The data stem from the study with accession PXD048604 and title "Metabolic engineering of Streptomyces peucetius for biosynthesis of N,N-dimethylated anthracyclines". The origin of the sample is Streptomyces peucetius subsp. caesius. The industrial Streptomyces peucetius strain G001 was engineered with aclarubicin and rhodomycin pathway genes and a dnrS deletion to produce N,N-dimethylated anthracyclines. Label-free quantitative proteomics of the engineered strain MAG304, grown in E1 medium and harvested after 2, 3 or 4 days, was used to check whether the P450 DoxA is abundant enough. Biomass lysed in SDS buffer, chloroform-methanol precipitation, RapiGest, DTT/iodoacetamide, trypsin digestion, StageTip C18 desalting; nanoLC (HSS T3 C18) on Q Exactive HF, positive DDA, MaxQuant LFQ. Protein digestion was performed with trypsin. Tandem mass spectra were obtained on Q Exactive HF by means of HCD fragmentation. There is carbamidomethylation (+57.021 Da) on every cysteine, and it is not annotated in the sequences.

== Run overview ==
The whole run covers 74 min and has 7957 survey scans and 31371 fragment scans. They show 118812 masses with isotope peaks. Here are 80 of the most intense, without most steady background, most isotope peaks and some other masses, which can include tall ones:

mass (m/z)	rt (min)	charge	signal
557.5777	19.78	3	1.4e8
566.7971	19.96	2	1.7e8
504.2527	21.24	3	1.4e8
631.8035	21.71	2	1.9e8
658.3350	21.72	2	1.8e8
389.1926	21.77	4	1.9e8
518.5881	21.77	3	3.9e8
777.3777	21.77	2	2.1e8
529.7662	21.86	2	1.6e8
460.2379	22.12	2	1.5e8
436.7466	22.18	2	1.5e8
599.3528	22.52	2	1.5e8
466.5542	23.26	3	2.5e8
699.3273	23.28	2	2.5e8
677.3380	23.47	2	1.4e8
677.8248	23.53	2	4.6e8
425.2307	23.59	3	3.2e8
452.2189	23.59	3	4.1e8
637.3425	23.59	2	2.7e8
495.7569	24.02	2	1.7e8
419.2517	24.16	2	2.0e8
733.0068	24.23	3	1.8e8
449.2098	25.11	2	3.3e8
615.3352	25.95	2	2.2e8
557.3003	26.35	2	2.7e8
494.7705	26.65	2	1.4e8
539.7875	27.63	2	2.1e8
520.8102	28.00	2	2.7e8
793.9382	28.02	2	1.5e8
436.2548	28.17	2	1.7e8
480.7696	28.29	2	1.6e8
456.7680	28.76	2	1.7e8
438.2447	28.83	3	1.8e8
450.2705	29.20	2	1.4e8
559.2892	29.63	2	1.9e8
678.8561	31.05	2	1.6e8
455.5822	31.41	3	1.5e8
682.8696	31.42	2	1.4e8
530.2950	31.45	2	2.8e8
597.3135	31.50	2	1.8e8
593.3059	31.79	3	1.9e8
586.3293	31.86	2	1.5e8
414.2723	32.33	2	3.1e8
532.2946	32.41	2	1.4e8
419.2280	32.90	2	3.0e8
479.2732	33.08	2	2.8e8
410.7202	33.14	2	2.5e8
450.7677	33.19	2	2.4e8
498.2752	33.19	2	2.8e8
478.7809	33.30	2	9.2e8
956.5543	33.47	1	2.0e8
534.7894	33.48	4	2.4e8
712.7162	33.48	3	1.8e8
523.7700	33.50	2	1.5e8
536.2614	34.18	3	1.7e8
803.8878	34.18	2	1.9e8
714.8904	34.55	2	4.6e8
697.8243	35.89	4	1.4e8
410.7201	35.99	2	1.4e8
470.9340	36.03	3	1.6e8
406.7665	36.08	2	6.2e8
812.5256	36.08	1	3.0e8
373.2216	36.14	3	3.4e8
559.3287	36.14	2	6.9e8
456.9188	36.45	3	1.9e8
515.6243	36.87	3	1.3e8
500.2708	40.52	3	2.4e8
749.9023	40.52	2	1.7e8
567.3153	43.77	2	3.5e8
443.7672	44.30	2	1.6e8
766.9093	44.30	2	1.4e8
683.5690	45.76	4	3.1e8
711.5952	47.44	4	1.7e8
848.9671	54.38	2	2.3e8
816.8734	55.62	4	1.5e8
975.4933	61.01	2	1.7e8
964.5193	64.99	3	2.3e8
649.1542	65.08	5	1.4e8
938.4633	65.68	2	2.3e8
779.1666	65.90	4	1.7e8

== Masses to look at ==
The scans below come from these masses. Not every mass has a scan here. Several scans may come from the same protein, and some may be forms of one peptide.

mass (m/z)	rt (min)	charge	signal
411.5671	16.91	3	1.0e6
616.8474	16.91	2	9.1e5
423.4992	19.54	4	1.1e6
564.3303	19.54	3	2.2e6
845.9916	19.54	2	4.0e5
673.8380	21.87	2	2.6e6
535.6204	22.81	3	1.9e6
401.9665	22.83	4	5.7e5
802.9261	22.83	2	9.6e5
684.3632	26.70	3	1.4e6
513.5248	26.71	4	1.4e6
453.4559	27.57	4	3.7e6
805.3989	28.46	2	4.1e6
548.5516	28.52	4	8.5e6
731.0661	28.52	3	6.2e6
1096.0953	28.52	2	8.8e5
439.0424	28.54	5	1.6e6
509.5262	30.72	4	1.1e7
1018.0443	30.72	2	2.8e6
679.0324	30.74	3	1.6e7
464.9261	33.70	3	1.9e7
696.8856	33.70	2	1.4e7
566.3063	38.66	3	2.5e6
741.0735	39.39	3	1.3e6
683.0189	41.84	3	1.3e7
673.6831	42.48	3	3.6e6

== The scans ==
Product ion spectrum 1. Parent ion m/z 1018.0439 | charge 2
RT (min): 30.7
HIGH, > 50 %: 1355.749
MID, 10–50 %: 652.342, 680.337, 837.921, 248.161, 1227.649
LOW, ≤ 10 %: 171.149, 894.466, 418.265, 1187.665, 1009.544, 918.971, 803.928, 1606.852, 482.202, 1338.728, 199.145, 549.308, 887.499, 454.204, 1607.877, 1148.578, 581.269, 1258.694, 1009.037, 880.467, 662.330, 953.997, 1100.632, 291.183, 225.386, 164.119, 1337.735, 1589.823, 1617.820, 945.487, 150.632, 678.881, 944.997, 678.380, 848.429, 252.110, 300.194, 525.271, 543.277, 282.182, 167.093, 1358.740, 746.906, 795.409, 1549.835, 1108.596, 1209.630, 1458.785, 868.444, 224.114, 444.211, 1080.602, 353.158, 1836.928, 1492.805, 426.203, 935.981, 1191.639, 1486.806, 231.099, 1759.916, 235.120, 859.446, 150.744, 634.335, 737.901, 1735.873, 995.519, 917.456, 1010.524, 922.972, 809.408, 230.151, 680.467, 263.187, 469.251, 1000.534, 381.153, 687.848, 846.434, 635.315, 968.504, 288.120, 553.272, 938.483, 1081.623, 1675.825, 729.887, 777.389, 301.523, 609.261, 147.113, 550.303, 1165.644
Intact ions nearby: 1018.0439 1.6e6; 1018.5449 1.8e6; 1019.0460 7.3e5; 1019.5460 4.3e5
Sequence: VVTEGGHPASGRPQLMGITK
Conf.: 99%
Protein: DNA-directed RNA polymerase subunit beta' (rpoC, A0ABY6I9X6)
Assignments: 1355.749 y13, 652.342 a7, 680.337 b7, 837.921 b17++, 248.161 y2, 171.149 a2, 894.466 b18++, 418.265 y4, 1187.665 y11, 1009.544 precursor-NH3++, 918.971 y18++, 803.928 y16++, 1606.852 y16, 1338.728 y13-NH3, 199.145 b2, 549.308 y5, 887.499 y8, 1148.578 b12, 1258.694 y12, 1009.037 precursor-H2O++, 662.330 b7-H2O, 1100.632 y10, 1337.735 y13-H2O, 1589.823 y16-NH3, 1617.820 b16, 678.881 y13++ isotope, 944.997 b19++, 678.380 y13++, 848.429 b9, 252.110 GGH internal, 300.194 b3, 525.271 b6-H2O, 543.277 b6, 282.182 b3-H2O, 746.906 y14++, 795.409 y16-NH3++, 1549.835 y15, 868.444 y17++, 1836.928 y18, 1492.805 y14, 935.981 b19-H2O++, 231.099 TE internal, 235.120 HP internal, 859.446 y17-H2O++, 737.901 y14-H2O++, 1735.873 y17, 917.456 b10-H2O, 809.408 b16++, 230.151 y2-H2O, 469.251 PASGR internal, 381.153 EGGH internal, 968.504 y19++, 288.120 TEG internal, 777.389 b8, 147.113 y1

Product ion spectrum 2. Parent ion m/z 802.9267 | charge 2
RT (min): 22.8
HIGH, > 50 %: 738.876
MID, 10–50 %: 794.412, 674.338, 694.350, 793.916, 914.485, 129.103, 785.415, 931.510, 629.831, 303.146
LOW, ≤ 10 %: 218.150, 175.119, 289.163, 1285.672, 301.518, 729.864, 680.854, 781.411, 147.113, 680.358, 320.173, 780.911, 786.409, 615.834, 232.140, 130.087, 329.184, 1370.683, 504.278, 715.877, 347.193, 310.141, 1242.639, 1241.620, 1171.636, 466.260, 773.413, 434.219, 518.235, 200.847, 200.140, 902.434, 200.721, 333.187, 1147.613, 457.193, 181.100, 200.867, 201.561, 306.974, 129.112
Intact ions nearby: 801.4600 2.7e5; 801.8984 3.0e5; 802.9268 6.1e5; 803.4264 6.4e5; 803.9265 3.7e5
Sequence: YRNIRVEPTEEAK
Conf.: 99%
Protein: DNA-directed RNA polymerase subunit beta' (rpoC, A0ABY6I9X6)
Assignments: 794.412 precursor-NH3++, 674.338 y6, 694.350 b11++, 793.916 precursor-H2O++, 914.485 b7-NH3, 129.103 y1-H2O, 931.510 b7, 629.831 b10++, 303.146 b2-NH3, 218.150 y2, 1285.672 y11, 729.864 b12++, 147.113 y1, 320.173 b2, 130.087 y1-NH3, 329.184 y3-H2O, 1370.683 b11-NH3, 347.193 y3, 1241.620 b10-NH3, 1171.636 y10, 466.260 b7++, 434.219 b3, 200.140 y2-H2O, 902.434 y8, 457.193 EPTE internal

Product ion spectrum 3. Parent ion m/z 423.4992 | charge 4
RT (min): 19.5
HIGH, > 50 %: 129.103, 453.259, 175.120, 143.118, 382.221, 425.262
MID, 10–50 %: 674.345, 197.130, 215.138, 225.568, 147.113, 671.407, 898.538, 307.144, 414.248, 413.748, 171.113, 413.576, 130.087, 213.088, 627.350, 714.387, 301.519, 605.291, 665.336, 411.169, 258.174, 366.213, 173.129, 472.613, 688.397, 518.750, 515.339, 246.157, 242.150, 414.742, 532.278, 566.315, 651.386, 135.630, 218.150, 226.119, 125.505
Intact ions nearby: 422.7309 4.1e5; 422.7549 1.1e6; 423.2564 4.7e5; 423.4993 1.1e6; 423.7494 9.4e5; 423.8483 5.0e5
Sequence: RPAGAPDKNLARPVTK
Conf.: 90%
Assignments: 129.103 y1-H2O, 453.259 b5, 382.221 b4, 425.262 a5, 147.113 y1, 671.407 y6, 898.538 y8, 413.576 y11+++, 130.087 y1-NH3, 665.336 b7, 226.119 PAG internal

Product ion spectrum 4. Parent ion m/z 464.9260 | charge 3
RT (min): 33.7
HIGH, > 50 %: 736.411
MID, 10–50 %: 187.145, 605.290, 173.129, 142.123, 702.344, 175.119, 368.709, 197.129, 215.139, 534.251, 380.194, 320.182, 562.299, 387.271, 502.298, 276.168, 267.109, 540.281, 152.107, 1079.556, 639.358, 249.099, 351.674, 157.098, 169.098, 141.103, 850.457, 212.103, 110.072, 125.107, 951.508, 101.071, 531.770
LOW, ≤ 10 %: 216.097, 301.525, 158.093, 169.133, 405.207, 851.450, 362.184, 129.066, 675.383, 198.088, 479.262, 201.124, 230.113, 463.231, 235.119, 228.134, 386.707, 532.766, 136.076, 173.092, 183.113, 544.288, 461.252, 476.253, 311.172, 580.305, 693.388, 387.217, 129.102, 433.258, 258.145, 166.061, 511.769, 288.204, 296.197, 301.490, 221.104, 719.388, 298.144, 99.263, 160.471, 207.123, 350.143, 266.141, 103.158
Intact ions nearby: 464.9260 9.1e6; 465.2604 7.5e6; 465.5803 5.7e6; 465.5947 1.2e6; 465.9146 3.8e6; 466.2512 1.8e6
Sequence: LTVGATNPHDVLR
Conf.: 99%
Protein: DNA-directed RNA polymerase subunit beta' (rpoC, A0ABY6I9X6)
Assignments: 736.411 y6, 187.145 a2, 173.129 TV-CO internal, 175.119 y1, 368.709 y6++, 197.129 b2-H2O, 215.139 b2, 320.182 y5++, 562.299 PHDVL internal, 387.271 y3, 502.298 y4, 540.281 y10++, 1079.556 y10, 639.358 y5, 157.098 VG internal, 850.457 y7, 212.103 NP internal, 110.072 imm(H), 951.508 y8, 101.071 GA-CO internal, 531.770 y10-NH3++, 216.097 TN internal, 158.093 y1-NH3, 129.066 GA internal, 198.088 TN-H2O internal, 201.124 TV internal, 230.113 GAT internal, 235.119 PH internal, 228.134 VGA internal, 173.092 AT internal, 183.113 TV-H2O internal, 544.288 b11-H2O++, 476.253 y8++, 311.172 y5-H2O++, 129.102 VG-CO internal, 258.145 TVG internal, 511.769 y9++, 288.204 y2, 296.197 b3-H2O, 719.388 y6-NH3, 207.123 PH-CO internal
Probable co-eluting peptide: EHLVTLPAEETR (3+, m/z 465.58): 267.109 b2, 276.168 y2, 380.194 b3, 405.207 y3, 479.262 b4, 534.251 y4, 580.305 b5, 605.290 y5, 702.344 y6

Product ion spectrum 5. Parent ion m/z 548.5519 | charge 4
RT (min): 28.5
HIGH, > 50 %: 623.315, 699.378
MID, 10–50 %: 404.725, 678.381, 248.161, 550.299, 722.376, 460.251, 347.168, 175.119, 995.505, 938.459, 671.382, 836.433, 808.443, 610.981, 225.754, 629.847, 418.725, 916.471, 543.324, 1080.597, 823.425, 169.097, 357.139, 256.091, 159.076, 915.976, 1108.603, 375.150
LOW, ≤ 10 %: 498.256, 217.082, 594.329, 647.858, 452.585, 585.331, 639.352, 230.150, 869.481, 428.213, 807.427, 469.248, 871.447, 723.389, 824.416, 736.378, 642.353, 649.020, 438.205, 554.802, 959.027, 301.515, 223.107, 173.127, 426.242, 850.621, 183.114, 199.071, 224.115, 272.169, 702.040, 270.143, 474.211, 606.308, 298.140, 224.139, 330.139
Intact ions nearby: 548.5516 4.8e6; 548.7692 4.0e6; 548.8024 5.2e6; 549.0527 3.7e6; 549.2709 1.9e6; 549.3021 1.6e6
Relative to scan 1, this peptide measures about 156.11 Da heavier. Shared peaks include scan 1's y2 and y13++. Shifted by that mass, divided by the ion's charge: that scan's b6 to 699.378 (b7 here), b7 to 836.433 (b8 here), b17++ to 915.976 (b18++ here).
Sequence: RVVTEGGHPASGRPQLMGITK
Conf.: 90%
Protein: DNA-directed RNA polymerase subunit beta' (rpoC, A0ABY6I9X6)
Assignments: 699.378 b7, 678.381 y13++, 248.161 y2, 671.382 a7, 836.433 b8, 808.443 a8, 610.981 b18+++, 629.847 y12++, 418.725 b8++, 916.471 b9-NH3, 915.976 b18++, 594.329 y11++, 452.585 y13+++, 585.331 b5, 230.150 y2-H2O, 869.481 y8-H2O, 469.248 PASGR internal, 642.353 b6

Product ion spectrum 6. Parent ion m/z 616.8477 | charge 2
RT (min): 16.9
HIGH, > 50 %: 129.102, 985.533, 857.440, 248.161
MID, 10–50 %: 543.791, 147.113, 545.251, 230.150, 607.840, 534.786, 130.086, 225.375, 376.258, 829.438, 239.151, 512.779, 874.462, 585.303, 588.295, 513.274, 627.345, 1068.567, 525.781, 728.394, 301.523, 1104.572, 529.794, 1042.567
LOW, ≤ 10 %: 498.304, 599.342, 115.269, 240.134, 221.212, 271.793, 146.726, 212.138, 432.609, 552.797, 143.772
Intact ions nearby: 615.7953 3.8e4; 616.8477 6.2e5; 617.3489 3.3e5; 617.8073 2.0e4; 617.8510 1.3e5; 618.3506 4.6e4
Sequence: VRIEETEKTK
Conf.: 99%
Protein: DNA-directed RNA polymerase subunit beta' (rpoC, A0ABY6I9X6)
Assignments: 129.102 y1-H2O, 985.533 b8, 857.440 b7, 248.161 y2, 543.791 b9++, 147.113 y1, 230.150 y2-H2O, 607.840 precursor-H2O++, 534.786 b9-H2O++, 130.086 y1-NH3, 376.258 y3, 829.438 a7, 239.151 b2-NH3, 627.345 b5, 1068.567 b9-H2O, 728.394 b6, 498.304 b4

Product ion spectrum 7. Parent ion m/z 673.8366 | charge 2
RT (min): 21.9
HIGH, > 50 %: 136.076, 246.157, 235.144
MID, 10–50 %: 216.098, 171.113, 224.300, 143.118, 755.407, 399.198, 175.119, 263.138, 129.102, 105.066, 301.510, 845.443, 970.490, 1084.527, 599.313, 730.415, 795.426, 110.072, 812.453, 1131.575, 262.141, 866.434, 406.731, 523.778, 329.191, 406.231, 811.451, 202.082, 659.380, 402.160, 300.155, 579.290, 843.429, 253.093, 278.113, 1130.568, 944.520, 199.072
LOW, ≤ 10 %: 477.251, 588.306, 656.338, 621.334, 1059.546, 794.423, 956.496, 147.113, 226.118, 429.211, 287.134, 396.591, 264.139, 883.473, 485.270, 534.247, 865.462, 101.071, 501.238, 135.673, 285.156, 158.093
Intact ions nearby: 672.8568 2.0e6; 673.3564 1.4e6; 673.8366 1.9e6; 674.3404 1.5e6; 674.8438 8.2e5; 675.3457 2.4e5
Sequence: VYNSQGVSIHDK
Conf.: 90%
Protein: DNA-directed RNA polymerase subunit beta' (rpoC, A0ABY6I9X6)
Assignments: 136.076 imm(Y), 235.144 a2, 755.407 y7, 399.198 y3, 263.138 b2, 129.102 y1-H2O, 970.490 y9, 1084.527 y10, 599.313 y5, 110.072 imm(H), 262.141 y2, 866.434 y8-NH3, 147.113 y1, 883.473 y8, 865.462 y8-H2O, 101.071 imm(Q), 285.156 QGV internal

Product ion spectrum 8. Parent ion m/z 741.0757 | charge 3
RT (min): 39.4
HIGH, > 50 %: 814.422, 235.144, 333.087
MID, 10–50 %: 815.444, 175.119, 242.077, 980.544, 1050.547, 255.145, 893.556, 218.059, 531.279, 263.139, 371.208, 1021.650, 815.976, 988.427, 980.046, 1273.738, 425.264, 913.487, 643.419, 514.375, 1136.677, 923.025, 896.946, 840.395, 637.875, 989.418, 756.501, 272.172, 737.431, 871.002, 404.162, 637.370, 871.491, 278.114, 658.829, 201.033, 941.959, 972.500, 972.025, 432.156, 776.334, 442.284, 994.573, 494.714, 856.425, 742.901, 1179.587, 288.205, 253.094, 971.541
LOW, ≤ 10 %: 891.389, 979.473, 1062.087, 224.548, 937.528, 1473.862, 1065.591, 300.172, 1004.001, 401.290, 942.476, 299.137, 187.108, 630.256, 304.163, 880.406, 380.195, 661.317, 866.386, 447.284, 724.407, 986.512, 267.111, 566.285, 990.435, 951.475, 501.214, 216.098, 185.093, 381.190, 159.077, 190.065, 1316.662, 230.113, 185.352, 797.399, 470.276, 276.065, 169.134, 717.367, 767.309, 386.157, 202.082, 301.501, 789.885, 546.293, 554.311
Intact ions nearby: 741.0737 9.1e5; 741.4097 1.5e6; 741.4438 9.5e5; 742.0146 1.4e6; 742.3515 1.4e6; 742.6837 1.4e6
Relative to scan 7, the neutral mass is about 874.55 Da heavier. Shared peaks include that scan's b2. Moved by the same mass: scan 7's y1 to 1021.650 (y8 here), y2 to 1136.677 (y9 here), y3 to 1273.738 (y10 here), y5 to 1473.862 (y12 here).
Sequence: VYNSQGVSIHDKHIEIIIR
Conf.: 99%
Protein: DNA-directed RNA polymerase subunit beta' (rpoC, A0ABY6I9X6)
Assignments: 235.144 a2, 175.119 y1, 980.544 y17++ isotope, 893.556 y7, 263.139 b2, 1021.650 y8, 980.046 y17++, 1273.738 y10, 643.419 y5, 514.375 y4, 1136.677 y9, 923.025 y16++, 637.875 y10++ isotope, 756.501 y6, 737.431 y12++, 871.002 y15-NH3++, 637.370 y10++, 288.205 y2, 971.541 y17-NH3++, 1473.862 y12, 401.290 y3, 380.195 HIE internal, 447.284 y7++, 381.190 HDK internal

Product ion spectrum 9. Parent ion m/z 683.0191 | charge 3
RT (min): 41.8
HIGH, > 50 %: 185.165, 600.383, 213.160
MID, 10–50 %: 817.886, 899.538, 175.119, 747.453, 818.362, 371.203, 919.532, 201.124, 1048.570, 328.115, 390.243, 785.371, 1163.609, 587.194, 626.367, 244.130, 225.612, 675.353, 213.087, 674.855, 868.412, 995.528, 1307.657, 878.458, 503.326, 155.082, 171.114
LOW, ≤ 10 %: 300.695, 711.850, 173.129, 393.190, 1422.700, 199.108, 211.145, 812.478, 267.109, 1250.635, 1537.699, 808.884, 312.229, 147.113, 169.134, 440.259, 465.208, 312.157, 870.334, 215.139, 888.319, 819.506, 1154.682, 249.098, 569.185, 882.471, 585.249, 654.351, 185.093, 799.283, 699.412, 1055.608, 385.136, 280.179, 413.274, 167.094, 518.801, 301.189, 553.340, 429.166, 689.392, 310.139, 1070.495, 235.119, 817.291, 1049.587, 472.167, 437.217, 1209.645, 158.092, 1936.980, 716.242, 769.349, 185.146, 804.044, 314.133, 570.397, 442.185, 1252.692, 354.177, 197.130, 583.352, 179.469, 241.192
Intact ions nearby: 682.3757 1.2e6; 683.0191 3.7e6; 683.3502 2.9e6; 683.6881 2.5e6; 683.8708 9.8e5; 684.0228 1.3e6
Sequence: IVVTPDDGSDETAFPISKR
Conf.: 50%
Runners-up: LVVTPDDGSDETAFPISKR (50%)
Leucine and isoleucine cannot be told apart here.
Protein: DNA-directed RNA polymerase subunit beta' (rpoC, A0ABY6I9X6)
Assignments (best match): 185.165 a2, 600.383 y5, 213.160 b2, 817.886 y15++, 175.119 y1, 747.453 y6, 919.532 y8, 201.124 VT internal, 1048.570 y9, 328.115 PDD internal, 390.243 y3, 1163.609 y10, 587.194 PDDGSD internal, 213.087 PD internal, 868.412 y16++, 1307.657 y12, 503.326 y4, 171.114 TP-CO internal, 300.695 y5++, 711.850 y13++, 173.129 VT-CO internal, 1422.700 y13, 199.108 TP internal, 211.145 PI internal, 1250.635 y11, 1537.699 y14, 808.884 y15-H2O++, 312.229 b3, 185.093 PD-CO internal, 385.136 PDDG internal, 413.274 b4, 472.167 PDDGS internal, 158.092 y1-NH3, 769.349 y14++, 314.133 TPD internal, 583.352 y5-NH3

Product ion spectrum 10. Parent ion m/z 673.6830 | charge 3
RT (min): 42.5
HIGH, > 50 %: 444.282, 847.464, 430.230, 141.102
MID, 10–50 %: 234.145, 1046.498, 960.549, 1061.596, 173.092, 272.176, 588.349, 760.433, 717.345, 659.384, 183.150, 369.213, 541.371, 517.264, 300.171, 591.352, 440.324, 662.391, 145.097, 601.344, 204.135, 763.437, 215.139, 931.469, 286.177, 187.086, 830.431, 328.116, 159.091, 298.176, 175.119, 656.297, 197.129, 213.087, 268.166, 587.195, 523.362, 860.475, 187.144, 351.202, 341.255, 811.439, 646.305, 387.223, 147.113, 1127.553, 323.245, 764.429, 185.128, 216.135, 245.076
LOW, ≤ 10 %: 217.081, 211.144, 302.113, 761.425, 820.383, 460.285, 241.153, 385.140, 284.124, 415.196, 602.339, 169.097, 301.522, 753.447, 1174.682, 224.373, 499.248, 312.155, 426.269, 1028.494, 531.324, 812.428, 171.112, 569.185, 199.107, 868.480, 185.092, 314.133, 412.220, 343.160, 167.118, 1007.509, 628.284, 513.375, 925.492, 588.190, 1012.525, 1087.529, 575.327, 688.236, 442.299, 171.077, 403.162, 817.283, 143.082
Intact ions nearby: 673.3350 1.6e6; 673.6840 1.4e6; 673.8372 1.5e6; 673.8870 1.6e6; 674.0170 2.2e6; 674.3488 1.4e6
Sequence: KIVVTPDDGSDETAFPISK
Conf.: 50%
Runners-up: KLVVTPDDGSDETAFPISK (50%)
Leucine and isoleucine cannot be told apart here.
Protein: DNA-directed RNA polymerase subunit beta' (rpoC, A0ABY6I9X6)
Assignments (best match): 444.282 y4, 234.145 y2, 541.371 b5, 591.352 y5, 440.324 b4, 662.391 y6, 763.437 y7, 328.116 PDD internal, 298.176 VTP internal, 587.195 PDDGSD internal, 523.362 b5-H2O, 341.255 b3, 147.113 y1, 1127.553 b11, 323.245 b3-H2O, 216.135 y2-H2O, 753.447 b7, 426.269 y4-H2O, 868.480 b8, 314.133 TPD internal, 1007.509 y9, 513.375 a5, 925.492 b9, 1012.525 b10
Probable co-eluting peptide: TALTLSTAGAATLR (2+, m/z 673.89): 173.092 b2, 175.119 y1, 286.177 b3, 387.223 b4, 460.285 y4, 531.324 y5, 588.349 y6, 659.384 y7, 760.433 y8, 847.464 y9, 960.549 y10, 1061.596 y11, 1174.682 y12

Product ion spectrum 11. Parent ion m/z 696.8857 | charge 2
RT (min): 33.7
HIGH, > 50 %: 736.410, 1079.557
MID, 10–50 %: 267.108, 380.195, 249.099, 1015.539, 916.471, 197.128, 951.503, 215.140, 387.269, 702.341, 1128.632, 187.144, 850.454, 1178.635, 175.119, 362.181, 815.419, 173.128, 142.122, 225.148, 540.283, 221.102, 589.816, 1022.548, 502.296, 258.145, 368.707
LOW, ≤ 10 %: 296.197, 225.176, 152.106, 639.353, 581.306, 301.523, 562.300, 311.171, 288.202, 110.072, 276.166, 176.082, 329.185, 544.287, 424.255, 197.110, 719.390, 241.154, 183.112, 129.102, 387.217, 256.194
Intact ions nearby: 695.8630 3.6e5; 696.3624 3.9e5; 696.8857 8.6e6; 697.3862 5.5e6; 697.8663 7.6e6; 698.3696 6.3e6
Same neutral mass as scan 4, in a different charge state and at about the same time. Recurring here: that scan's y4, y5, y6, y6++, y7, y8, y10 and y10++.
Sequence: LTVGATNPHDVLR
Conf.: 99%
Protein: DNA-directed RNA polymerase subunit beta' (rpoC, A0ABY6I9X6)
Assignments: 736.410 y6, 1079.557 y10, 197.128 b2-H2O, 951.503 y8, 215.140 b2, 387.269 y3, 187.144 a2, 850.454 y7, 1178.635 y11, 175.119 y1, 540.283 y10++, 589.816 y11++, 1022.548 y9, 502.296 y4, 258.145 TVG internal, 368.707 y6++, 296.197 b3-H2O, 639.353 y5, 581.306 y11-NH3++, 562.300 PHDVL internal, 288.202 y2, 110.072 imm(H), 544.287 b11-H2O++, 424.255 b5-H2O, 719.390 y6-NH3
Probable co-eluting peptide: EHLVTLPAEETR (2+, m/z 697.87): 267.108 b2, 276.166 y2, 380.195 b3, 702.341 y6, 815.419 y7, 916.471 y8, 1015.539 y9, 1128.632 y10

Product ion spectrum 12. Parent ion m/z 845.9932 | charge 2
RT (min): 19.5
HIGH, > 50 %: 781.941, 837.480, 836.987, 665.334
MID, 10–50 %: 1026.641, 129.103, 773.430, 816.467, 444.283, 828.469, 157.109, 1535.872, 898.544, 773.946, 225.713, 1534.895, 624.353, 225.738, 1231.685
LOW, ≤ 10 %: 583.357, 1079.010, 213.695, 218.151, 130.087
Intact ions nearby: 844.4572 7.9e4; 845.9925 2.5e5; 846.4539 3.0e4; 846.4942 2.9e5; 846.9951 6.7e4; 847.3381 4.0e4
Sequence: RPAGAPDKNLARPVTK
Conf.: 90%
Assignments: 837.480 precursor-NH3++, 836.987 precursor-H2O++, 665.334 b7, 1026.641 y9, 129.103 y1-H2O, 444.283 y4, 898.544 y8, 1534.895 y15, 624.353 b12++, 583.357 y5-NH3, 130.087 y1-NH3

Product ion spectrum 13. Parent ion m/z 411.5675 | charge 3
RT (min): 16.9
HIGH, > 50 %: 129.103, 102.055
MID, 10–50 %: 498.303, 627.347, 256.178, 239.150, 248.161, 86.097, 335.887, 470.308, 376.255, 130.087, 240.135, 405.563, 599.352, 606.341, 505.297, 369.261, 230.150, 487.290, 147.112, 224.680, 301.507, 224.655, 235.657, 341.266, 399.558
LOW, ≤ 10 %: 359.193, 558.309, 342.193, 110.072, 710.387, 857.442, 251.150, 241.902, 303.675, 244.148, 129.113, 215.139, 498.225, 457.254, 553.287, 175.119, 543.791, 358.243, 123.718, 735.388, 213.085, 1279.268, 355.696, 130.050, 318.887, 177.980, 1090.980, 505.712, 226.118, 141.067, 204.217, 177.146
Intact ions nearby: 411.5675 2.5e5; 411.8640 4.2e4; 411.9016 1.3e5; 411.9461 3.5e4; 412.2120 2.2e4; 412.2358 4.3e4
Same neutral mass as scan 6, at another charge and at about the same time. Recurring here: scan 6's b4, b5, b7, b9++, y1, y2 and y3.
Sequence: VRIEETEKTK
Conf.: 99%
Protein: DNA-directed RNA polymerase subunit beta' (rpoC, A0ABY6I9X6)
Assignments: 129.103 y1-H2O, 102.055 imm(E), 498.303 b4, 627.347 b5, 256.178 b2, 239.150 b2-NH3, 248.161 y2, 86.097 imm(L/I), 470.308 a4, 376.255 y3, 130.087 y1-NH3, 405.563 precursor-H2O+++, 599.352 a5, 606.341 y5, 505.297 y4, 369.261 b3, 230.150 y2-H2O, 487.290 y4-H2O, 147.112 y1, 341.266 a3, 359.193 y6-H2O++, 558.309 y9-H2O++, 710.387 b6-H2O, 857.442 b7, 303.675 y5++, 244.148 y4-H2O++, 129.113 imm(R), 543.791 b9++, 358.243 y3-H2O, 735.388 y6, 355.696 b6-H2O++

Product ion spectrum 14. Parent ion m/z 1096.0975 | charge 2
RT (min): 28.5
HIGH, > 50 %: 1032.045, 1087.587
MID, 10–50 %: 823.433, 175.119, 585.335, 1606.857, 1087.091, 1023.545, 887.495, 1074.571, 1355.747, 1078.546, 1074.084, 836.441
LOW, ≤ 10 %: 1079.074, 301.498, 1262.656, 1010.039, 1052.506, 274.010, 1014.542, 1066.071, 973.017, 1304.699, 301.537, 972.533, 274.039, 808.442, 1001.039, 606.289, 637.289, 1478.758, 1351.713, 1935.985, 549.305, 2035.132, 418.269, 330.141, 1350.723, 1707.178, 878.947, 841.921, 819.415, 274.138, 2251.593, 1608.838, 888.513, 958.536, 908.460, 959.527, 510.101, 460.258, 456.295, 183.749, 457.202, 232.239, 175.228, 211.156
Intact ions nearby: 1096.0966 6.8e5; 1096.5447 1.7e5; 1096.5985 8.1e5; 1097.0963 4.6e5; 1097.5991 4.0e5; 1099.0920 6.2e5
Against scan 1, this peptide measures about 156.11 Da heavier. Shared peaks include scan 1's y4, y5, y8, y13 and y16. Shifted by that mass, divided by the ion's charge: scan 1's b3 to 456.295 (b4 here), b7 to 836.441 (b8 here), b12 to 1304.699 (b13 here), b18++ to 972.533 (b19++ here).
Sequence: RVVTEGGHPASGRPQLMGITK
Conf.: 90%
Protein: DNA-directed RNA polymerase subunit beta' (rpoC, A0ABY6I9X6)
Assignments: 1087.587 precursor-NH3++, 585.335 b5, 1606.857 y16, 1087.091 precursor-H2O++, 887.495 y8, 1355.747 y13, 836.441 b8, 1014.542 b20-NH3++, 1304.699 b13, 972.533 b19++, 808.442 a8, 1935.985 y19, 549.305 y5, 418.269 y4, 878.947 b17-NH3++, 819.415 b8-NH3, 456.295 b4

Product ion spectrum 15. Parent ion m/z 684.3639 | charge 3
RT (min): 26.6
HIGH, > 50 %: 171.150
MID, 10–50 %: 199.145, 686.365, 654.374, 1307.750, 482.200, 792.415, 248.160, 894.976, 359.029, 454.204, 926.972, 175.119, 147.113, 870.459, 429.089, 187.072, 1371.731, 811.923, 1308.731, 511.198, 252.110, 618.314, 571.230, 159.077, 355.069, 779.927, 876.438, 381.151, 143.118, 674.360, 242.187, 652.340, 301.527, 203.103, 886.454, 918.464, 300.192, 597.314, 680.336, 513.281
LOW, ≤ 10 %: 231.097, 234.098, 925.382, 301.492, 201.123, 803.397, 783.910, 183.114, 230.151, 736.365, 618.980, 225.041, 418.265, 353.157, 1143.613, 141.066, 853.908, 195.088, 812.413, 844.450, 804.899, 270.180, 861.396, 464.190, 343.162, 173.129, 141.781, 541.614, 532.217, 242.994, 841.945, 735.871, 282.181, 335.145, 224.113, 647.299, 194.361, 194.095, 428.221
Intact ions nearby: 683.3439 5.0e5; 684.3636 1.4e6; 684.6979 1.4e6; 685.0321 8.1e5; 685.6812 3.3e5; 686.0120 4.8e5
Compared with scan 1, this peptide measures about 16.00 Da heavier. Shared peaks include scan 1's b2, b3, b7, y1, y2 and y4. Moved by the same mass, divided by the ion's charge: that scan's y13 to 1371.731, y16++ to 811.923, y17++ to 876.438, y18++ to 926.972.
Sequence: VVTEGGHPASGRPQLM[Oxidation]GITK
Conf.: 90%
Protein: DNA-directed RNA polymerase subunit beta' (rpoC, A0ABY6I9X6)
Assignments: 171.150 a2, 199.145 b2, 1307.750 y13-CH4SO, 248.160 y2, 894.976 y18-CH4SO++, 926.972 y18++, 147.113 y1, 1371.731 y13, 811.923 y16++, 252.110 GGH internal, 618.314 y18+++, 779.927 y16-CH4SO++, 876.438 y17++, 381.151 EGGH internal, 652.340 a7, 918.464 y18-NH3++, 300.192 b3, 680.336 b7, 201.123 y4-NH3++, 230.151 y2-H2O, 418.265 y4, 844.450 y17-CH4SO++, 282.181 b3-H2O

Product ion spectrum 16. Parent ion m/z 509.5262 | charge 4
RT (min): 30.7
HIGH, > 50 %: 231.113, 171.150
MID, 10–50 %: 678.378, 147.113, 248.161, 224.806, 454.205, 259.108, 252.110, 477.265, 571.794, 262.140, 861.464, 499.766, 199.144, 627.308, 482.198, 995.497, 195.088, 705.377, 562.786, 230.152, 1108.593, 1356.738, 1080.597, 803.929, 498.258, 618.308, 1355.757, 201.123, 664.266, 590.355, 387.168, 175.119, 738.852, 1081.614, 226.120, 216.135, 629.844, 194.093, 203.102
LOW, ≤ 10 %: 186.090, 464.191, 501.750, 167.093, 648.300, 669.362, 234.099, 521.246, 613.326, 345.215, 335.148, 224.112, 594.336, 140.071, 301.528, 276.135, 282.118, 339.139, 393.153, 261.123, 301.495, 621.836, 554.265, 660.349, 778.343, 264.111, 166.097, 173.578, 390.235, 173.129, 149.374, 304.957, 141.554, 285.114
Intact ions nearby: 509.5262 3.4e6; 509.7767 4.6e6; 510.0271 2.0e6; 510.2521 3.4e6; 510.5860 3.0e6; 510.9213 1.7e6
Same neutral mass as scan 1, at another charge and at about the same time. Recurring here: that scan's b2, y1, y2, y13, y13++ and y16++.
Sequence: VVTEGGHPASGRPQLMGITK
Conf.: 90%
Protein: DNA-directed RNA polymerase subunit beta' (rpoC, A0ABY6I9X6)
Assignments: 171.150 a2, 678.378 y13++, 147.113 y1, 248.161 y2, 252.110 GGH internal, 199.144 b2, 230.152 y2-H2O, 803.929 y16++, 1355.757 y13, 201.123 y4-NH3++, 594.336 y11++

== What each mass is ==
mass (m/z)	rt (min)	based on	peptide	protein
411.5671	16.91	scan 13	VRIEETEKTK	rpoC
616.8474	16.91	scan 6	VRIEETEKTK	rpoC
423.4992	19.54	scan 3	RPAGAPDKNLARPVTK	-
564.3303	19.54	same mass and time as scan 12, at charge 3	RPAGAPDKNLARPVTK	-
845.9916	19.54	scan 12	RPAGAPDKNLARPVTK	-
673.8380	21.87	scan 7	VYNSQGVSIHDK	rpoC
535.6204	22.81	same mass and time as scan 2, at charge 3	YRNIRVEPTEEAK	rpoC
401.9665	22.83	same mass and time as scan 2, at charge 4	YRNIRVEPTEEAK	rpoC
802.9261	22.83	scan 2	YRNIRVEPTEEAK	rpoC
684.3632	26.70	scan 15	VVTEGGHPASGRPQLM[Oxidation]GITK	rpoC
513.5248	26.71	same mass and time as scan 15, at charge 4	VVTEGGHPASGRPQLM[Oxidation]GITK	rpoC
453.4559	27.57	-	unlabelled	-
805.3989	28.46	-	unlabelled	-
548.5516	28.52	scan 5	RVVTEGGHPASGRPQLMGITK	rpoC
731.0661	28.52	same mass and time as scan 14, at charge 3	RVVTEGGHPASGRPQLMGITK	rpoC
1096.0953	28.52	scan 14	RVVTEGGHPASGRPQLMGITK	rpoC
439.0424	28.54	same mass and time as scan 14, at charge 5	RVVTEGGHPASGRPQLMGITK	rpoC
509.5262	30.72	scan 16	VVTEGGHPASGRPQLMGITK	rpoC
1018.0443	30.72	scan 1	VVTEGGHPASGRPQLMGITK	rpoC
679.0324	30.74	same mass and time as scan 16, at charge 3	VVTEGGHPASGRPQLMGITK	rpoC
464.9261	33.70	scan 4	LTVGATNPHDVLR	rpoC
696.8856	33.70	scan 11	LTVGATNPHDVLR	rpoC
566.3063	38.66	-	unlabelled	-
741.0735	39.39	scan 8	VYNSQGVSIHDKHIEIIIR	rpoC
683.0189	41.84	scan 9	IVVTPDDGSDETAFPISKR (I or L uncertain)	rpoC
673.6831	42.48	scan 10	KIVVTPDDGSDETAFPISK (I or L uncertain)	rpoC

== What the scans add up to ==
- Scans 1, 2, 4, 5, 6, 7, 8, 9, 10, 11, 13, 14, 15 and 16: 9 peptides of DNA-directed RNA polymerase subunit beta' (rpoC, A0ABY6I9X6). These scans cover residues 1048-1077, 1094-1106, 1124-1142, 1175-1195 and 1250-1262 of its 1299 residues.